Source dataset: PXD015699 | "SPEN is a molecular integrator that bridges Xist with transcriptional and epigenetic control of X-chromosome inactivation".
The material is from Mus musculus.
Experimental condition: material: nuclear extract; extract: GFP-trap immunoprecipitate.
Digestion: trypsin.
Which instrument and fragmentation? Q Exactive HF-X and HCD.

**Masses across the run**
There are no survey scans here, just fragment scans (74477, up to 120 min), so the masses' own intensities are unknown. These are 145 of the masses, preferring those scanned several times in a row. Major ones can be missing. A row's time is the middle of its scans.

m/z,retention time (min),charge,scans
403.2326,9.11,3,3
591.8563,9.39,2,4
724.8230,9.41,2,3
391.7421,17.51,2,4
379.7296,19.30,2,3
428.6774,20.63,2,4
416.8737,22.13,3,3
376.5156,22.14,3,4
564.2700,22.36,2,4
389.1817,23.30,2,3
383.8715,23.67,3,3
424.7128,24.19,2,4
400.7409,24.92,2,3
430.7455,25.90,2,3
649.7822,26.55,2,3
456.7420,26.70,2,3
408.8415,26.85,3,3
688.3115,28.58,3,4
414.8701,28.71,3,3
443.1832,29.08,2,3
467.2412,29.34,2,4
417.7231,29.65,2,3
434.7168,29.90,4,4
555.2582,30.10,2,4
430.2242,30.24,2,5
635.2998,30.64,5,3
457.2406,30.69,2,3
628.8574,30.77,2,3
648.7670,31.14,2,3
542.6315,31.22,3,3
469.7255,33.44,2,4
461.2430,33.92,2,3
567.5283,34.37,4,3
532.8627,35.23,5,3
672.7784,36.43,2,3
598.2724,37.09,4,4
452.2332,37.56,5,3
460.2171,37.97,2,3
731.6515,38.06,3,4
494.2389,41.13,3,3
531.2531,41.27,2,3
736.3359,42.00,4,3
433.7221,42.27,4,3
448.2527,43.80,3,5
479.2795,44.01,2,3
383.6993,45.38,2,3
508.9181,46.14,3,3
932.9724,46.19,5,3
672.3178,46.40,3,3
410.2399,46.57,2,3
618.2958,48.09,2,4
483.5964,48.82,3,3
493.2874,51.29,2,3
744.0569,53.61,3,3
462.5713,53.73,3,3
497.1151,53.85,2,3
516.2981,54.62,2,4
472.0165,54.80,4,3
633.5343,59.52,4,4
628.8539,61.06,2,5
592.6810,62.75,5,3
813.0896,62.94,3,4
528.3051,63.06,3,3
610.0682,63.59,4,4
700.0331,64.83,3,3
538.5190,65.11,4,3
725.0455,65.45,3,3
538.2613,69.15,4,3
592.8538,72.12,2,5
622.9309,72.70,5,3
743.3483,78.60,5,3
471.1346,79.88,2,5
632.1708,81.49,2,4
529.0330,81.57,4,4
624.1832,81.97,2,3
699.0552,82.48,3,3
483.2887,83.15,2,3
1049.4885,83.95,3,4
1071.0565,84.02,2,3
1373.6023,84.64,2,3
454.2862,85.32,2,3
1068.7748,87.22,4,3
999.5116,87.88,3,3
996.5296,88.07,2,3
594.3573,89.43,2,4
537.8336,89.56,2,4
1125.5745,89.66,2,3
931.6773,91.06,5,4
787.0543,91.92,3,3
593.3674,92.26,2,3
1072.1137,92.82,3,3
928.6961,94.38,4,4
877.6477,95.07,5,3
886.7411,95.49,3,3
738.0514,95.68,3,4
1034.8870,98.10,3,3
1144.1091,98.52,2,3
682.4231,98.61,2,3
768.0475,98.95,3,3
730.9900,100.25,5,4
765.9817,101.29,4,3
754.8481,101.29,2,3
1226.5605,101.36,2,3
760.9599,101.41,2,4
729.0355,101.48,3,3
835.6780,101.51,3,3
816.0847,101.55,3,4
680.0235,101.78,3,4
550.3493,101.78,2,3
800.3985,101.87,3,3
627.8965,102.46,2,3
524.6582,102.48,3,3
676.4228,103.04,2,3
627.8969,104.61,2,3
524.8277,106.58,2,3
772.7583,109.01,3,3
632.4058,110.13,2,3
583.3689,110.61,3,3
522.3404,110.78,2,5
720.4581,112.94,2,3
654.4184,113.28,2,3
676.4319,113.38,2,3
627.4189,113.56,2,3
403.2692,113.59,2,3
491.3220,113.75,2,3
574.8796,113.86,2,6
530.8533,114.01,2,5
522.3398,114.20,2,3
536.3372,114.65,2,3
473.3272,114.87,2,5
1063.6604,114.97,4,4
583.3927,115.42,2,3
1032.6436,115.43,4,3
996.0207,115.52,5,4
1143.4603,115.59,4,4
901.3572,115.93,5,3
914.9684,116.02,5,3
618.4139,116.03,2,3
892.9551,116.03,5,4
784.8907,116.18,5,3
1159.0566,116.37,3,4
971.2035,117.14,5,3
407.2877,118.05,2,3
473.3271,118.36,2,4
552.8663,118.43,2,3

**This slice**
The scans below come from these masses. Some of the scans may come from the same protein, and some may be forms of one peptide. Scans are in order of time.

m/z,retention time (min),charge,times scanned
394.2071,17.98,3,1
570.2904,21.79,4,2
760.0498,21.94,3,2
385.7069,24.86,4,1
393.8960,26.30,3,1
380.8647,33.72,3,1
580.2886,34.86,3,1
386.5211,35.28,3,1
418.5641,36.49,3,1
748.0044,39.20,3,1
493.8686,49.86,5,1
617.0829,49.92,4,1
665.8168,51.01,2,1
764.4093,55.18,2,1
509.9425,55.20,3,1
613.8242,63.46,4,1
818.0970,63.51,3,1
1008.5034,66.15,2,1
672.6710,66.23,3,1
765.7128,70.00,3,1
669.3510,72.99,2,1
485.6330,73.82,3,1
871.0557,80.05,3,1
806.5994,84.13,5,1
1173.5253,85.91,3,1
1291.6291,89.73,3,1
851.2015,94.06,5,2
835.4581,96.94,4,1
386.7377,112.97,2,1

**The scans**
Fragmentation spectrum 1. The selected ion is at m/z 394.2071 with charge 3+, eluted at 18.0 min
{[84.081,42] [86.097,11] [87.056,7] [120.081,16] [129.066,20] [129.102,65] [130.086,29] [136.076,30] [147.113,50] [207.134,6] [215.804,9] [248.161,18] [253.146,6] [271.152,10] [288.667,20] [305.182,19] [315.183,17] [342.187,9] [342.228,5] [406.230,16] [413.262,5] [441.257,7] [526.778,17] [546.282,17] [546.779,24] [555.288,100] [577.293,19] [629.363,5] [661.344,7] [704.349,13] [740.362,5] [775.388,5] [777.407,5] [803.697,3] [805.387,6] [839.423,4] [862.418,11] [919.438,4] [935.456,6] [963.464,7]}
Fragment annotation: 84.08 [imm K-NH3]; 87.06 [imm N]; 129.07 [b2]; 129.10 [y1-H2O]; 130.09 [y1-NH3]; 136.08 [imm Y]; 147.11 [y1]; 248.16 [y2]; 271.15 [internal-GGR]; 305.18 [y3]; 342.19 [b4]; 406.23 [y4]; 413.26 [a5]; 441.26 [b5]; 526.78 [y10^2]; 546.28 [y11-H2O^2]; 546.78 [y11-NH3^2]; 555.29 [y11^2]; 577.29 [y6]; 661.34 [b7]; 740.36 [y7]; 775.39 [b8]; 839.42 [y8]
Candidates, best first:
- AGGRVYGNTGTK (0.99)

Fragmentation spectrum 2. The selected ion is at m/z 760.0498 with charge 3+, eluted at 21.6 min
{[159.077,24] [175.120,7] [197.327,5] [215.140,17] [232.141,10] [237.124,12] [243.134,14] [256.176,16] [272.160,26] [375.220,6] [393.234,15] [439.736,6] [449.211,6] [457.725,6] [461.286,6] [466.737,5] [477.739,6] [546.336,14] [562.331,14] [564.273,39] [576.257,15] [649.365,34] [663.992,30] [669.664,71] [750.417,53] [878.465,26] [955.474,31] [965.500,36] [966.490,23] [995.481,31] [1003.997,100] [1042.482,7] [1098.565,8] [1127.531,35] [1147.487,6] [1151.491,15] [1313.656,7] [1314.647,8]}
Fragment annotation: 159.08 [b2]; 272.16 [b3]; 439.74 [y8^2]; 461.29 [y4]; 562.33 [y5]; 649.37 [y6]; 669.66 [y19^3]; 750.42 [y7]; 878.47 [y8]; 955.47 [y18^2]; 965.50 [y9]; 995.48 [y19-NH3^2]; 1004.00 [y19^2]; 1098.57 [b11]; 1313.66 [b13]
Candidates, best first:
- TGLPPSRNSTSSQSQTSTASRK (0.90)

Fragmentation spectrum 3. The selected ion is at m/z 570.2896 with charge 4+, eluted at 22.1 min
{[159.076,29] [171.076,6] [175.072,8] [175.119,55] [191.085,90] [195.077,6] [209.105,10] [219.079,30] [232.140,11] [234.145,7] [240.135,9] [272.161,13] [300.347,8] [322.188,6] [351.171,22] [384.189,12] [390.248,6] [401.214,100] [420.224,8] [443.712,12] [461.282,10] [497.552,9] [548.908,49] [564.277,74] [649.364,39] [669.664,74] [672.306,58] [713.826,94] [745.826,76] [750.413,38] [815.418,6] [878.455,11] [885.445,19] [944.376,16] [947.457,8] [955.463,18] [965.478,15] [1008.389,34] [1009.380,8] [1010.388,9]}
Same neutral mass as scan 2, in a different charge state. The peaks in common include scan 2's b2, b3, y4, y6, y7, y8, y18^2 and y19^3.
Fragment annotation: 159.08 [b2]; 272.16 [b3]; 390.25 [y3]; 461.28 [y4]; 649.36 [y6]; 669.66 [y19^3]; 750.41 [y7]; 878.46 [y8]; 955.46 [y18^2]
Candidates, best first:
- TGLPPSRNSTSSQSQTSTASRK (0.90)

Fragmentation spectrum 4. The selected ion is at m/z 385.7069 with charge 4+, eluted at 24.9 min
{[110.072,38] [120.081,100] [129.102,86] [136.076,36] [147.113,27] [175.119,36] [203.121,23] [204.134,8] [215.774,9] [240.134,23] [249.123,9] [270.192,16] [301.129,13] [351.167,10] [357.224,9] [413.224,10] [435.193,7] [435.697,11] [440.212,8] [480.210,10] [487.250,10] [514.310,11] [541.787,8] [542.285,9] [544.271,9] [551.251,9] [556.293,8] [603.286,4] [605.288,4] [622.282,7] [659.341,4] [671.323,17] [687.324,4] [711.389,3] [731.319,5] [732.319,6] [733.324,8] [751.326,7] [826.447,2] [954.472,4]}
Fragment annotation: 110.07 [imm H]; 175.12 [y1]; 203.12 [a2]; 413.22 [y3]; 541.79 [y9^2]; 542.29 [y9^2+i]; 711.39 [y6]; 954.47 [y8]
Candidates, best first:
- MVVQKENGLQHTR (0.90)

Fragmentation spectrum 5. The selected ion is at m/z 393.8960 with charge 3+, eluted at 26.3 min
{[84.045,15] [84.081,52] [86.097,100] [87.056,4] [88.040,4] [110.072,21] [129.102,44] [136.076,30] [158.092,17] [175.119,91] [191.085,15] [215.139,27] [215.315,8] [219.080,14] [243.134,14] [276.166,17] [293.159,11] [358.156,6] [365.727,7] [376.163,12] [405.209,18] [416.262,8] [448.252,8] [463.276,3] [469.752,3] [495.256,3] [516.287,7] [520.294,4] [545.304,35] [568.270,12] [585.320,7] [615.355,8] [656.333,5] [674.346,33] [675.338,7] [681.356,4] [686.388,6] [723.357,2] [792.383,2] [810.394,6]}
Fragment annotation: 84.05 [imm E-H2O]; 84.08 [imm K-NH3]; 86.10 [imm L/I]; 136.08 [imm Y]; 158.09 [y1-NH3]; 175.12 [y1]; 215.14 [internal-EL-CO]; 243.13 [internal-EL]; 276.17 [y2]; 405.21 [y3]; 469.75 [y7^2]; 568.27 [y4]; 681.36 [y5]; 792.38 [y6-H2O]; 810.39 [y6]
Candidates, best first:
- KIKELYETR (0.99)

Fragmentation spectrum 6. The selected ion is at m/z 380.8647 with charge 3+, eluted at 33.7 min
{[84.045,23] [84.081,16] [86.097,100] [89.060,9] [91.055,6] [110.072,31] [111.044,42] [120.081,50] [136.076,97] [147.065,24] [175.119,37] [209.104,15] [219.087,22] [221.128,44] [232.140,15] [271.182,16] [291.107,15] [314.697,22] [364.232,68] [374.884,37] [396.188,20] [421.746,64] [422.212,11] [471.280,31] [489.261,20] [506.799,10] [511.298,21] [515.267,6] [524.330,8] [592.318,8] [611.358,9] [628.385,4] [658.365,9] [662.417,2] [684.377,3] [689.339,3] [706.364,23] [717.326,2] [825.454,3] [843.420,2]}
Fragment annotation: none
Candidates, best first: none found

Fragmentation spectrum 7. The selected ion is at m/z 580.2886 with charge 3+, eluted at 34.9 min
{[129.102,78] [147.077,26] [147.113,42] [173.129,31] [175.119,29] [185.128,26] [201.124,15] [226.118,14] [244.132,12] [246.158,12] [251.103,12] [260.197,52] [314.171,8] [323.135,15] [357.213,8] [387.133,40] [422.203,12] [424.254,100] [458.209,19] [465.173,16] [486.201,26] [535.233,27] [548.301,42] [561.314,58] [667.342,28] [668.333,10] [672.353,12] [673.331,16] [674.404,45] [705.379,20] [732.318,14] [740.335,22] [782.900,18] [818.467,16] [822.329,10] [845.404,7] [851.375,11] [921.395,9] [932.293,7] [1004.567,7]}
Fragment annotation: 129.10 [y1-H2O]; 147.08 [a2]; 147.11 [y1]; 260.20 [y2]; 357.21 [y3-H2O]; 705.38 [y6]; 740.34 [b14^2]; 782.90 [y14^2]; 818.47 [y7]; 822.33 [b8]; 921.40 [b9]; 1004.57 [y9]
Candidates, best first:
- SSGMDKESVLDKSDLK (0.90)

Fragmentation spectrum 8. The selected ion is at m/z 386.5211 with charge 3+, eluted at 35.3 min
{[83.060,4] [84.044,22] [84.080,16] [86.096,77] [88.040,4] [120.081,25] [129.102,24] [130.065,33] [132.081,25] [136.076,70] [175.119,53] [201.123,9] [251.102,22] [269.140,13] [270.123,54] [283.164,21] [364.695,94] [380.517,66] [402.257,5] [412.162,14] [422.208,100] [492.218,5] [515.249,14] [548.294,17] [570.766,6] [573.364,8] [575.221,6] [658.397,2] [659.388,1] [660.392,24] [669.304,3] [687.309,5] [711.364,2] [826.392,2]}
Fragment annotation: 84.04 [imm Q-NH3]; 88.04 [imm D]; 136.08 [imm Y]; 175.12 [y1]; 283.16 [y4^2]; 364.70 [y5^2]; 380.52 [precursor-H2O^3]; 402.26 [y3]; 412.16 [b3-H2O]; 422.21 [y6^2]; 492.22 [b7^2]; 515.25 [y7^2]; 548.29 [y4-NH3]; 575.22 [b4-H2O]
Candidates, best first:
- QWDYYARR (0.99)

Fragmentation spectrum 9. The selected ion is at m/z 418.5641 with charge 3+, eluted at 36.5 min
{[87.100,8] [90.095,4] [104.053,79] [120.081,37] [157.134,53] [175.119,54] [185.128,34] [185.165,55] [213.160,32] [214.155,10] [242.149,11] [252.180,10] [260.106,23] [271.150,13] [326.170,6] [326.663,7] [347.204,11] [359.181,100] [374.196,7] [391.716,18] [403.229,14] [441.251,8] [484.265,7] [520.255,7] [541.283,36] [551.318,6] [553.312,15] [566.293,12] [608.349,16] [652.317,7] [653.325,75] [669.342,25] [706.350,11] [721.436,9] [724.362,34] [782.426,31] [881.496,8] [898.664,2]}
Fragment annotation: 104.05 [imm M]; 175.12 [y1]; 260.11 [b2]; 326.17 [y6-H2O^2]; 326.66 [y6-NH3^2]; 347.20 [y3]; 391.72 [y7^2]; 441.25 [y8^2]; 484.27 [y4]; 541.28 [y5]; 553.31 [y10-NH3^2]; 652.32 [y6-NH3]; 669.34 [y6]; 782.43 [y7]; 881.50 [y8]
Candidates, best first:
- MQIVLQGHATR (0.99)

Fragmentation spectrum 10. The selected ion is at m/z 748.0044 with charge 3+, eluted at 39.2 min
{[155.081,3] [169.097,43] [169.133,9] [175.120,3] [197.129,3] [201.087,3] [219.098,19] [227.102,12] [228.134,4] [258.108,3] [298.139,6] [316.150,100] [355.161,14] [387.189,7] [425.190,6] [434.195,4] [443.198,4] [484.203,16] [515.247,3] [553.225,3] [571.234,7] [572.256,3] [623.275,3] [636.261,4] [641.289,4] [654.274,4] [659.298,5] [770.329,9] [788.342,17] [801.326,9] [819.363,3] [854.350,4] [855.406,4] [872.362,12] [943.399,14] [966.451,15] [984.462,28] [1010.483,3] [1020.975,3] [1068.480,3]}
Fragment annotation: 169.10 [internal-AP]; 169.13 [internal-PV-CO]; 197.13 [internal-PV]; 201.09 [y2-H2O]; 219.10 [y2]; 227.10 [internal-EP]; 258.11 [internal-EQ]; 298.14 [b3-NH3]; 316.15 [y3]; 355.16 [internal-PEQ]; 387.19 [y4]; 434.20 [b9-H2O^2]; 443.20 [b9^2]; 484.20 [internal-PEQE]; 515.25 [b5]; 571.23 [internal-PEQES]; 641.29 [b7-H2O]; 659.30 [b7]; 770.33 [b8-H2O]; 788.34 [b8]; 819.36 [b16-H2O^2]; 966.45 [b10-H2O]; 984.46 [b10]
Candidates, best first:
- EGKEAGSEPVPEQESTEAAPAE (0.90)

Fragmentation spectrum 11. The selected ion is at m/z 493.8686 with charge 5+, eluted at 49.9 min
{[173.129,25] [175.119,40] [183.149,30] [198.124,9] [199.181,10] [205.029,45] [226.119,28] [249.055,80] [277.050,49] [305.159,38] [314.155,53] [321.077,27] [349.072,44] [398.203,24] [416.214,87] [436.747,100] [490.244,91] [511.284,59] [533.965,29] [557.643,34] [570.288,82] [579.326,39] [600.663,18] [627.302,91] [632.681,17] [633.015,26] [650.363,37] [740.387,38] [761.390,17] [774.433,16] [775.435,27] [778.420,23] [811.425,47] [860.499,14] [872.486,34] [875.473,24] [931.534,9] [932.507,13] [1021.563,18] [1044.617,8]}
Fragment annotation: 175.12 [y1]; 198.12 [b2-H2O]; 226.12 [internal-PQ]; 314.16 [y5^2]; 398.20 [b8^2]; 416.21 [b4]; 490.24 [y4]; 511.28 [y9^2]; 533.97 [y14^3]; 557.64 [y15^3]; 570.29 [b6]; 579.33 [internal-PRPLD]; 627.30 [y5]; 632.68 [y17^3]; 633.02 [y17^3+i]; 740.39 [y6]; 811.43 [y7]; 1021.56 [y9]
Candidates, best first:
- KSAEPGPQAPRPLDPLALHSMPR (0.90)

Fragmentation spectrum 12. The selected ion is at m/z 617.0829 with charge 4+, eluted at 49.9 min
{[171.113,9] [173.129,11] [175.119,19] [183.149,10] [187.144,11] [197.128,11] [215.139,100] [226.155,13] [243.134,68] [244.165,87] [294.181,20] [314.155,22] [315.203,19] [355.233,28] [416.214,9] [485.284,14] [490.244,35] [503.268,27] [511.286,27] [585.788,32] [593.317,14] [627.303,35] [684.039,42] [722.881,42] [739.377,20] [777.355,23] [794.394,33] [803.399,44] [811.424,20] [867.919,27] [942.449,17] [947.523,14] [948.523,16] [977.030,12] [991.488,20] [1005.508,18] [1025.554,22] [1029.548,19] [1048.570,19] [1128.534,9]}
The same neutral mass as scan 11, at another charge and at about the same time. Shared peaks include that scan's b4, y1, y4, y5, y5^2, y7 and y9^2.
Fragment annotation: 175.12 [y1]; 314.16 [y5^2]; 416.21 [b4]; 490.24 [y4]; 511.29 [y9^2]; 627.30 [y5]; 684.04 [y19^3]; 722.88 [b14^2]; 794.39 [y7-NH3]; 811.42 [y7]; 948.52 [y17^2]; 977.03 [y18^2]; 1025.55 [y19^2]
Candidates, best first:
- KSAEPGPQAPRPLDPLALHSMPR (0.90)

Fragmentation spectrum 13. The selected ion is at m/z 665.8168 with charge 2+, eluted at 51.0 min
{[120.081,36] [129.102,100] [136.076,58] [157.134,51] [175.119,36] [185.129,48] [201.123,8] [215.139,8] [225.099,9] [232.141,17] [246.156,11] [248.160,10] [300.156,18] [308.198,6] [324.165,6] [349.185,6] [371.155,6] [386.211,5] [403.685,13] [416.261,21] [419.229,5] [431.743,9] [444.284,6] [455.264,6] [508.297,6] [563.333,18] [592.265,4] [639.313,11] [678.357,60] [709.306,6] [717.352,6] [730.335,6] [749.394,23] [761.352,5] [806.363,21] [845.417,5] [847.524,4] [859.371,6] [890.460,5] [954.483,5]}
Fragment annotation: none
Candidates, best first: unassigned

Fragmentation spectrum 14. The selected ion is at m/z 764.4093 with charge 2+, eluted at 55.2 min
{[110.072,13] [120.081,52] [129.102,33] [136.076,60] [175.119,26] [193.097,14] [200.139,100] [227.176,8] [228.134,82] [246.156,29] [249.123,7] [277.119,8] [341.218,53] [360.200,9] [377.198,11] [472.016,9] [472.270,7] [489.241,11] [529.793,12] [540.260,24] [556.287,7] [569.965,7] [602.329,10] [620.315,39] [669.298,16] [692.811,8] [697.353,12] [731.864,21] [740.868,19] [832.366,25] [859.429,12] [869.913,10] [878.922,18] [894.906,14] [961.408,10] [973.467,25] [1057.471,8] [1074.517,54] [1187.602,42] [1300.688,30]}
Fragment annotation: 175.12 [y1]; 200.14 [a2]; 227.18 [internal-IL]; 228.13 [b2]; 246.16 [y2]; 341.22 [b3]; 360.20 [y3]; 489.24 [y4]; 602.33 [y5]; 859.43 [y7]; 973.47 [y8]; 1074.52 [y9]; 1187.60 [y10]; 1300.69 [y11]
Candidates, best first:
- NILLTNEQLENAR (0.99)

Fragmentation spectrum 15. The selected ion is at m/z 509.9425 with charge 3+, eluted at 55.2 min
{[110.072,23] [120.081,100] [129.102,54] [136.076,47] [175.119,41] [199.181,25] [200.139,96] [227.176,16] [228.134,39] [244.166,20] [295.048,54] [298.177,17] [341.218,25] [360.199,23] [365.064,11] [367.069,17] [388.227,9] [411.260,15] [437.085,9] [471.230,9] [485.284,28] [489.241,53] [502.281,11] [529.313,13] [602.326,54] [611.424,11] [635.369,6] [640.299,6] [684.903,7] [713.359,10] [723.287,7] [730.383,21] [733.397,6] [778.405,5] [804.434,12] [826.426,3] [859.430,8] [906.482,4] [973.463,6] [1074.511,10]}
Same neutral mass as scan 14, in a different charge state and at about the same time. The peaks in common include that scan's b3, y1, y3, y4, y5, y7, y8 and y9.
Fragment annotation: 175.12 [y1]; 199.18 [internal-IL-CO]; 200.14 [a2]; 227.18 [internal-IL]; 228.13 [b2]; 341.22 [b3]; 360.20 [y3]; 471.23 [y4-H2O]; 489.24 [y4]; 602.33 [y5]; 713.36 [y6-NH3]; 730.38 [y6]; 859.43 [y7]; 973.46 [y8]; 1074.51 [y9]
Candidates, best first:
- NILLTNEQLENAR (0.99)

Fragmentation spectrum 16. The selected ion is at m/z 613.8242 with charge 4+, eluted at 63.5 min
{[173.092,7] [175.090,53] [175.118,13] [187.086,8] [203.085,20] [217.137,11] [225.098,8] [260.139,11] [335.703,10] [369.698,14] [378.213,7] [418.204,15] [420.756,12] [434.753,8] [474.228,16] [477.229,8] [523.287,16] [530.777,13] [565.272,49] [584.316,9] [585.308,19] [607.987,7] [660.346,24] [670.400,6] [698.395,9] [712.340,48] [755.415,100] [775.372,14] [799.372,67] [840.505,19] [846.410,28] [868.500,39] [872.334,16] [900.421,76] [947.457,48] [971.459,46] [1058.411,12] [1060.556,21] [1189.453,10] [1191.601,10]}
Fragment annotation: 175.12 [y1]; 474.23 [y7^2]; 530.78 [y8^2]; 584.32 [b10^2]; 585.31 [y4-H2O]; 660.35 [b18^3]; 846.41 [y6]; 947.46 [y7]; 1060.56 [y8]
Candidates, best first:
- VVHDYRQGIVPAGLTENELWR (0.90)
Probable second peptide in the scan: TGRVGNLGLATSFFNER [z=3] - 418.20 [y3]; 565.27 [y4]; 698.40 [b7]; 712.34 [y5]; 755.42 [b8]; 799.37 [y6]; 868.50 [b9]; 900.42 [y7]; 971.46 [y8]

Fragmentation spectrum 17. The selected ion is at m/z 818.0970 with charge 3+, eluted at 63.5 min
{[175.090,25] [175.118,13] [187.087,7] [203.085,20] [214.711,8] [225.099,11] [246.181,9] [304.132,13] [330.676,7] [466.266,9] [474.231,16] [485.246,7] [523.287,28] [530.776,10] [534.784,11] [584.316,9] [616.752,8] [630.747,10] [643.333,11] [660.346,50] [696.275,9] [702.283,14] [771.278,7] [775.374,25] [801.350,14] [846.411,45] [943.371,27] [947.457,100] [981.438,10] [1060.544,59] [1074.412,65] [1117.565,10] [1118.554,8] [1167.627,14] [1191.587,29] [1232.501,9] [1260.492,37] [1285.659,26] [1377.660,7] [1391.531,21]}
The same neutral mass as scan 16, at another charge and at about the same time. Shared peaks include scan 16's b10^2, y1, y6, y7, y7^2, y8 and y8^2.
Fragment annotation: 175.12 [y1]; 474.23 [y7^2]; 530.78 [y8^2]; 534.78 [b9^2]; 584.32 [b10^2]; 643.33 [y11^2]; 846.41 [y6]; 947.46 [y7]; 1060.54 [y8]; 1117.57 [y9]; 1118.55 [y19-H2O^2]; 1167.63 [b10]; 1285.66 [y11]
Candidates, best first:
- VVHDYRQGIVPAGLTENELWR (0.90)
Probable second peptide in the scan: AMTWSHNDMWMLTADHGGYVK [z=3] - 203.09 [b2]; 246.18 [y2]; 304.13 [b3]; 466.27 [y4]; 523.29 [y5]; 660.35 [y6]; 775.37 [y7]; 943.37 [b8]; 1074.41 [b9]; 1191.59 [y11]; 1260.49 [b10]; 1377.66 [y12]; 1391.53 [b11]

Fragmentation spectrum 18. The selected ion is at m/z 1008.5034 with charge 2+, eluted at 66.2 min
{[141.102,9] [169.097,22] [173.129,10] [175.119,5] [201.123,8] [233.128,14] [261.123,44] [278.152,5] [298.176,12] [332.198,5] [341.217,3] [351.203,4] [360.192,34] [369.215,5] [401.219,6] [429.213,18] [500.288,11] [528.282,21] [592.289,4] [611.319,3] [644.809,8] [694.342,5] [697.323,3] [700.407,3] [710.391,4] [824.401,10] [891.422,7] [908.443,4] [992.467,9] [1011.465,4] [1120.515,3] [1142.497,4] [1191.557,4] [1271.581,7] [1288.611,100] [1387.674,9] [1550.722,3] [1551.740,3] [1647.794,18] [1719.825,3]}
Fragment annotation: 141.10 [internal-PA-CO]; 169.10 [internal-PA]; 173.13 [a2]; 201.12 [b2]; 261.12 [y2-NH3]; 278.15 [y2]; 298.18 [b3]; 341.22 [a4]; 351.20 [b4-H2O]; 360.19 [internal-PYV]; 369.22 [b4]; 429.21 [internal-PAPY]; 528.28 [internal-PAPYV]; 592.29 [y4]; 611.32 [b6-H2O]; 644.81 [y11^2]; 694.34 [y12^2]; 710.39 [b7-H2O]; 824.40 [y14^2]; 891.42 [y7]; 908.44 [y16^2]; 992.47 [y8]; 1120.52 [y9]; 1191.56 [y10]; 1271.58 [y11-NH3]; 1288.61 [y11]; 1387.67 [y12]; 1550.72 [y13]; 1647.79 [y14]
Candidates, best first:
- SLPAPYVPAQTGNQWQMK (0.99)

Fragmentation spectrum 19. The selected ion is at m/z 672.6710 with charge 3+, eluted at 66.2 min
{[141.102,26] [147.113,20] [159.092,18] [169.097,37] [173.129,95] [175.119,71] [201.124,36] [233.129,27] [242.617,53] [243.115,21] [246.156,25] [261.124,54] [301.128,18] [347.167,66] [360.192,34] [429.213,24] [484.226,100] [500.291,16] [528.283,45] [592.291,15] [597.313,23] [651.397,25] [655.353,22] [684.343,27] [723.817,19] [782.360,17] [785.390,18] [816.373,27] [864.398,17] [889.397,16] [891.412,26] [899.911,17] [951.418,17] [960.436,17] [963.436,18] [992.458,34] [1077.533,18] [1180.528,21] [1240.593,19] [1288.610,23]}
Same neutral mass as scan 18, in a different charge state and at about the same time. The peaks in common include scan 18's b2, y4, y7, y8 and y11.
Fragment annotation: 147.11 [y1]; 159.09 [imm W]; 173.13 [a2]; 201.12 [b2]; 261.12 [y2-NH3]; 360.19 [internal-PYV]; 429.21 [internal-PAPY]; 528.28 [internal-PAPYV]; 592.29 [y4]; 891.41 [y7]; 992.46 [y8]; 1288.61 [y11]
Candidates, best first:
- SLPAPYVPAQTGNQWQMK (0.90)

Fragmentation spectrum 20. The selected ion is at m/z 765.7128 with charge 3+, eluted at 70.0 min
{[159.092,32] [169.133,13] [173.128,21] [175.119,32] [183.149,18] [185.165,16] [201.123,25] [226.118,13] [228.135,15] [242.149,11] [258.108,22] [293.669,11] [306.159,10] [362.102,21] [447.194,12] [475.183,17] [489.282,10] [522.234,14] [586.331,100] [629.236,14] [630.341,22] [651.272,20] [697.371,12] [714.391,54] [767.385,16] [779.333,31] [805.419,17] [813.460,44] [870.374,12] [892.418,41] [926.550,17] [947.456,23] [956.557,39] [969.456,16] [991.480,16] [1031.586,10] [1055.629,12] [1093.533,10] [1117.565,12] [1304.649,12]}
Fragment annotation: 173.13 [a2]; 175.12 [y1]; 201.12 [b2]; 258.11 [internal-AAD]; 306.16 [y2]; 522.23 [y4]; 651.27 [y5]; 779.33 [y6]; 805.42 [b7]; 892.42 [y7]; 991.48 [y8]; 1304.65 [b12]
Candidates, best first:
- SLPHQEILAADEVLQESEMR (0.90)

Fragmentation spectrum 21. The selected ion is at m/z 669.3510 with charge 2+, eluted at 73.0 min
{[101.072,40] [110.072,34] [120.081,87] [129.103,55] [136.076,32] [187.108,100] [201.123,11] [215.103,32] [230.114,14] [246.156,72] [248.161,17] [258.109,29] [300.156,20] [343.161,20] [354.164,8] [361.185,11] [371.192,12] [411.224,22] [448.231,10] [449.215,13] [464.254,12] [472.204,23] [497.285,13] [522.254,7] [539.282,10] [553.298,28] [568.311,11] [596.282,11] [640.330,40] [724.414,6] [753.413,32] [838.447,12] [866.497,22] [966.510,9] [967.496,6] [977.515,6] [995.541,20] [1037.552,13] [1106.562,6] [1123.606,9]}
Fragment annotation: 101.07 [imm Q]; 129.10 [y1-H2O]; 136.08 [imm Y]; 187.11 [a2]; 215.10 [b2]; 230.11 [internal-TQ]; 248.16 [y2]; 258.11 [internal-QE]; 343.16 [b3]; 371.19 [internal-QEL]; 411.22 [y3]; 472.20 [b4]; 522.25 [y4-NH3]; 539.28 [y4]; 553.30 [y9-H2O^2]; 640.33 [y5]; 753.41 [y6]; 866.50 [y7]; 995.54 [y8]; 1123.61 [y9]
Candidates, best first:
- DVQELLTQYTK (0.99)

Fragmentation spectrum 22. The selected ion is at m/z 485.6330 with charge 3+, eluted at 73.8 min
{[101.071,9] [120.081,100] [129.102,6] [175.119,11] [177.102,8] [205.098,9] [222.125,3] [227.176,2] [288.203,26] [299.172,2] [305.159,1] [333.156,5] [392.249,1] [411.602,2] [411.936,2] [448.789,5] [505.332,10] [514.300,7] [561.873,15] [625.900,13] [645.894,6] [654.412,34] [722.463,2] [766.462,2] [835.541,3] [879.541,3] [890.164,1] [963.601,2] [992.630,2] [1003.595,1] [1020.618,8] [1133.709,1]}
Fragment annotation: 101.07 [imm Q]; 120.08 [imm F]; 175.12 [y1]; 177.10 [a2]; 205.10 [b2]; 227.18 [internal-LL]; 288.20 [y2]; 299.17 [internal-GQL]; 305.16 [a3]; 333.16 [b3]; 392.25 [y6^2]; 448.79 [y7^2]; 505.33 [y8^2]; 514.30 [y4]; 561.87 [y9^2]; 625.90 [y10^2]; 645.89 [y11-NH3^2]; 654.41 [y11^2]; 766.46 [y6-NH3]; 879.54 [y7-NH3]; 992.63 [y8-NH3]
Candidates, best first:
- FGQLLLRLPEIR (0.99)

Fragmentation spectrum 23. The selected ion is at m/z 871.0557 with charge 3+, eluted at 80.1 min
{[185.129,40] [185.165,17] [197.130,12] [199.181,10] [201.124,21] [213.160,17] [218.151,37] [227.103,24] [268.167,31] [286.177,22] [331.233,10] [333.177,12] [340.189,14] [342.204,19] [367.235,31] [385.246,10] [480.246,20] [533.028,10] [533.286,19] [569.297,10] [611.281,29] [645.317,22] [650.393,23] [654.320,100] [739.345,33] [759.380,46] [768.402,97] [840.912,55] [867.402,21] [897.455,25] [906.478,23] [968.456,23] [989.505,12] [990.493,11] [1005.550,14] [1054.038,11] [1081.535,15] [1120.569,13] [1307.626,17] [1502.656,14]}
Fragment annotation: 201.12 [y2-NH3]; 218.15 [y2]; 331.23 [y3]; 645.32 [y11-NH3^2]; 759.38 [y14^2]; 840.91 [y15^2]; 897.46 [y16^2]; 906.48 [y8]; 990.49 [y17^2]; 1005.55 [y9]; 1120.57 [y10]
Candidates, best first:
- DEEEEWLYGGPWDVHVHSDLAK (0.90)

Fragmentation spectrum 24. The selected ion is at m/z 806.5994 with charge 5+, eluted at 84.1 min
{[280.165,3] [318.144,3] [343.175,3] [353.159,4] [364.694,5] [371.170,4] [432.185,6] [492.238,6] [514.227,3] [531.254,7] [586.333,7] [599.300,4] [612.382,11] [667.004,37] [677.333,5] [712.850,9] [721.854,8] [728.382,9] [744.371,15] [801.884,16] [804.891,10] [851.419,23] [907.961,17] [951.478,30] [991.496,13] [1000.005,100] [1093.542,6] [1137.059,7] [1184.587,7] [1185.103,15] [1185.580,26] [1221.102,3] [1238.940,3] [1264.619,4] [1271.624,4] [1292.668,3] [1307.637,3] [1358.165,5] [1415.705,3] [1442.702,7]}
Fragment annotation: 318.14 [internal-PYG]; 353.16 [internal-PSW-H2O]; 364.69 [y5^2]; 371.17 [internal-PSW]; 432.19 [internal-PYGN]; 531.25 [internal-PYGNV]; 667.00 [y16^3]; 728.38 [y5]; 744.37 [y11^2]; 801.88 [y12^2]; 851.42 [y13^2]; 907.96 [y14^2]; 951.48 [y15^2]; 991.50 [y16-NH3^2]; 1000.01 [y16^2]; 1271.62 [b24^2]; 1307.64 [y22^2]; 1358.17 [y23^2]; 1415.71 [b13]
Candidates, best first:
- AFPYGNVAFPHLTSSAPSWPSLVDTTKQWDYYARR (0.90)

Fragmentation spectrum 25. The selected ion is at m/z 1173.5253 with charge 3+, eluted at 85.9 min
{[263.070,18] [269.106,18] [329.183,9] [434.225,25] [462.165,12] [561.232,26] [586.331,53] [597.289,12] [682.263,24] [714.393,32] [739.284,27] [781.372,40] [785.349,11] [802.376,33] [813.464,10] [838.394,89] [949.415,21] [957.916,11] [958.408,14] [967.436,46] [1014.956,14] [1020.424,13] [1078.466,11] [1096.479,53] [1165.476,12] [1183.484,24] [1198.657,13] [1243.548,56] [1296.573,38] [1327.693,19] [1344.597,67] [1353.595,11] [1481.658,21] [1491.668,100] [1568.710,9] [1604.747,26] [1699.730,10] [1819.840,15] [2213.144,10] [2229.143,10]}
Fragment annotation: 269.11 [b2]; 329.18 [y3-H2O]; 434.23 [y4]; 597.29 [y5]; 682.26 [b5]; 739.28 [b6]; 781.37 [y7]; 838.39 [y8]; 957.92 [b17^2]; 967.44 [y9]; 1020.42 [b9]; 1078.47 [y10-H2O]; 1096.48 [y10]; 1165.48 [b10-H2O]; 1183.48 [b10]; 1243.55 [y11]; 1296.57 [b11]; 1344.60 [y12]; 1353.60 [b12]; 1481.66 [b13]; 1491.67 [y13]; 1604.75 [y14]; 1699.73 [b15]; 1819.84 [y16]
Candidates, best first:
- MHSYYGPPSYLGQSMSQIFTFEEGPSYSEAK (0.99)

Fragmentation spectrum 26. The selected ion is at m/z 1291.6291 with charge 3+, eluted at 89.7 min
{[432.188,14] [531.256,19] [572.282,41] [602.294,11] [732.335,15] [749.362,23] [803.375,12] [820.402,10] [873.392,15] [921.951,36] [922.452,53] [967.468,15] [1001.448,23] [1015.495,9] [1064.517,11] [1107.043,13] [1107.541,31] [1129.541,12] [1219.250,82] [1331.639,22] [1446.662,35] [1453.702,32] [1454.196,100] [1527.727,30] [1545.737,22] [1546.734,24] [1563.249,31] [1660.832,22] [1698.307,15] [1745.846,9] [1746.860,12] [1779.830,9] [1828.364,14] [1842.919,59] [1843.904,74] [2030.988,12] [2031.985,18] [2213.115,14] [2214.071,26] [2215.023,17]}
Fragment annotation: 432.19 [internal-PYGN]; 531.26 [internal-PYGNV]; 572.28 [y4]; 602.29 [internal-PYGNVA]; 732.34 [b7-NH3]; 749.36 [b7]; 803.38 [b8-NH3]; 820.40 [b8]; 873.39 [y6]; 921.95 [y15^2]; 922.45 [y15^2+i]; 967.47 [b9]; 1001.45 [y7]; 1064.52 [b10]; 1107.04 [y18^2]; 1107.54 [y18^2+i]; 1129.54 [y8]; 1331.64 [y10]; 1446.66 [y11]; 1453.70 [y25^2]; 1454.20 [y25^2+i]; 1527.73 [y12-H2O]; 1545.74 [y12]; 1546.73 [y12+i]; 1660.83 [b16]; 1745.85 [y14]; 1746.86 [y14+i]; 1842.92 [y15]; 2030.99 [b19]; 2031.99 [b19+i]; 2215.02 [b21]
Candidates, best first:
- AFPYGNVAFPHLTSSAPSWPSLVDTTKQWDYYAR (0.90)

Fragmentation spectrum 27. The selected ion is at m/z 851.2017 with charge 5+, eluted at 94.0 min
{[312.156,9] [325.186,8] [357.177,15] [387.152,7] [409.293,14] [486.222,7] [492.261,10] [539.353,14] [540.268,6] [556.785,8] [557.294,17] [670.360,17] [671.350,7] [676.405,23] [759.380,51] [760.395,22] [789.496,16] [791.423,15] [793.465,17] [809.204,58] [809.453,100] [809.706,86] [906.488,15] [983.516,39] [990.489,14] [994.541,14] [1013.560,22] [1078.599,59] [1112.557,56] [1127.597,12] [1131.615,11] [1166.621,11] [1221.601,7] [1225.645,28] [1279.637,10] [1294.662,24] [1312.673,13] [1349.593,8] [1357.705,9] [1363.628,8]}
Relative to scan 23, the neutral mass is about 1640.83 Da heavier. Recurring here: that scan's y8, y14^2 and y17^2.
Fragment annotation: 357.18 [internal-AGEV]; 387.15 [b4]; 486.22 [b5]; 492.26 [b9^2]; 556.79 [b10^2]; 670.36 [y6]; 759.38 [y14^2]; 906.49 [y8]; 983.52 [b9]; 990.49 [y17^2]; 1112.56 [b10]; 1225.65 [b11]; 1294.66 [b12-H2O]; 1312.67 [b12]
Candidates, best first:
- (+42.01)-SAGEVERLVELSGGTGGDEEEEWLYGGPWDVHVHSDLAK (0.90)

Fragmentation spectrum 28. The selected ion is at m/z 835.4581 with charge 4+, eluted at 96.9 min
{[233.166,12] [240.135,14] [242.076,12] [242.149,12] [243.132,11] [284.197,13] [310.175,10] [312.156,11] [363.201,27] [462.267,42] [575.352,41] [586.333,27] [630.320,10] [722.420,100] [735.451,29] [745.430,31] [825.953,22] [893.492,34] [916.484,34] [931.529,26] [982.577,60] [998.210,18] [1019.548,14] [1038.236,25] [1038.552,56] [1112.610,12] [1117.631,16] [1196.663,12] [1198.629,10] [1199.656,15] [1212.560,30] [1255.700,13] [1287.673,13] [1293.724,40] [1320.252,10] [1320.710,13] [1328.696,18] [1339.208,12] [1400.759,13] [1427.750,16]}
Fragment annotation: 284.20 [b3]; 1038.24 [y28^3]; 1112.61 [b11]; 1198.63 [b22^2]; 1255.70 [y22^2]; 1287.67 [y11]; 1320.25 [y23^2]; 1400.76 [y12]
Candidates, best first:
- LLGMGDIEGLIDKVNELKLDDNEALIEKLK (0.90)
Probable second peptide in the scan: EKNIYSFNTDPDVFLFLVSTR [z=3] - 363.20 [y3]; 462.27 [y4]; 575.35 [y5]; 722.42 [y6]; 982.58 [y8]; 1212.56 [b10]; 1293.72 [y11]

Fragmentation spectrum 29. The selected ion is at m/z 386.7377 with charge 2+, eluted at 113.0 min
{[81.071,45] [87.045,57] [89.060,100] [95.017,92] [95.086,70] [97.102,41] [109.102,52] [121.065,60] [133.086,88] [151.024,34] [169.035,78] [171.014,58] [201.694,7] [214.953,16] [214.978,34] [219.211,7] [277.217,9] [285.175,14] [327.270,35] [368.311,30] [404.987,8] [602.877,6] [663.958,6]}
Fragment annotation: none
Candidates, best first: no confident match

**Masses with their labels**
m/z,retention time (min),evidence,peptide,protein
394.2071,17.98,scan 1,AGGRVYGNTGTK,Fip1l1
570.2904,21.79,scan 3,TGLPPSRNSTSSQSQTSTASRK,Fip1l1
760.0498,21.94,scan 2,TGLPPSRNSTSSQSQTSTASRK,Fip1l1
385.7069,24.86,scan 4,MVVQKENGLQHTR,Pkp2
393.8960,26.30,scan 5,KIKELYETR,Pias4
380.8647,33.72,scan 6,not assigned,-
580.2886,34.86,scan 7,SSGMDKESVLDKSDLK,Znf148
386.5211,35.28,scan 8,QWDYYARR,Fip1l1
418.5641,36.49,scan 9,MQIVLQGHATR,Znf143
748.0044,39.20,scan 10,EGKEAGSEPVPEQESTEAAPAE,Fip1l1
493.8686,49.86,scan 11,KSAEPGPQAPRPLDPLALHSMPR,Pias4
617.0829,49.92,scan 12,KSAEPGPQAPRPLDPLALHSMPR,Pias4
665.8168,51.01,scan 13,not assigned,-
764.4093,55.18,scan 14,NILLTNEQLENAR,Sfxn1
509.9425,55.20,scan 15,NILLTNEQLENAR,Sfxn1
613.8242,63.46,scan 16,VVHDYRQGIVPAGLTENELWR,Sfxn1
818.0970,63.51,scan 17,VVHDYRQGIVPAGLTENELWR,Sfxn1
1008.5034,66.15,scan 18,SLPAPYVPAQTGNQWQMK,Dmrt1
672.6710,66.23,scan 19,SLPAPYVPAQTGNQWQMK,Dmrt1
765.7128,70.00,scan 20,SLPHQEILAADEVLQESEMR,Znf148
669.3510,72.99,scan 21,DVQELLTQYTK,Srp54
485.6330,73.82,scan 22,FGQLLLRLPEIR,Nr5a2
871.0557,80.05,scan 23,DEEEEWLYGGPWDVHVHSDLAK,Fip1l1
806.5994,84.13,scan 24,AFPYGNVAFPHLTSSAPSWPSLVDTTKQWDYYARR,Fip1l1
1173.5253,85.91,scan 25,MHSYYGPPSYLGQSMSQIFTFEEGPSYSEAK,Dmrt1
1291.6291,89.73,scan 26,AFPYGNVAFPHLTSSAPSWPSLVDTTKQWDYYAR,Fip1l1
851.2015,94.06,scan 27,(+42.01)-SAGEVERLVELSGGTGGDEEEEWLYGGPWDVHVHSDLAK,Fip1l1
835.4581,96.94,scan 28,LLGMGDIEGLIDKVNELKLDDNEALIEKLK,Srp54
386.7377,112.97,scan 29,not assigned,-

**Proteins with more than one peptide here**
- Scans 1, 2, 3, 8, 10, 23, 24, 26 and 27: 8 peptides of Pre-mRNA 3'-end-processing factor FIP1 (Fip1l1, Q9D824). These scans cover residues 2-40, 123-134, 242-263, 408-442 and 560-581 of its 581 residues.
- Scans 5, 11 and 12: 2 peptides of E3 SUMO-protein ligase PIAS4 (Pias4, Q9JM05). These scans cover residues 57-65 and 69-91 of its 507 residues.
- Scans 7 and 20: 2 peptides of Zinc finger protein 148 (Znf148, Q61624). These scans cover residues 51-70 and 324-339 of its 794 residues.
- Scans 14, 15, 16 and 17: 2 peptides of Sideroflexin-1 (Sfxn1, Q99JR1). These scans cover residues 36-48 and 50-70 of its 322 residues.
- Scans 18, 19 and 25: 2 peptides of Doublesex- and mab-3-related transcription factor 1 (Dmrt1, Q9QZ59). These scans cover residues 257-274 and 288-318 of its 374 residues.
- Scans 21 and 28: 2 peptides of Signal recognition particle subunit SRP54 (Srp54, P14576). These scans cover residues 294-323 and 416-426 of its 504 residues.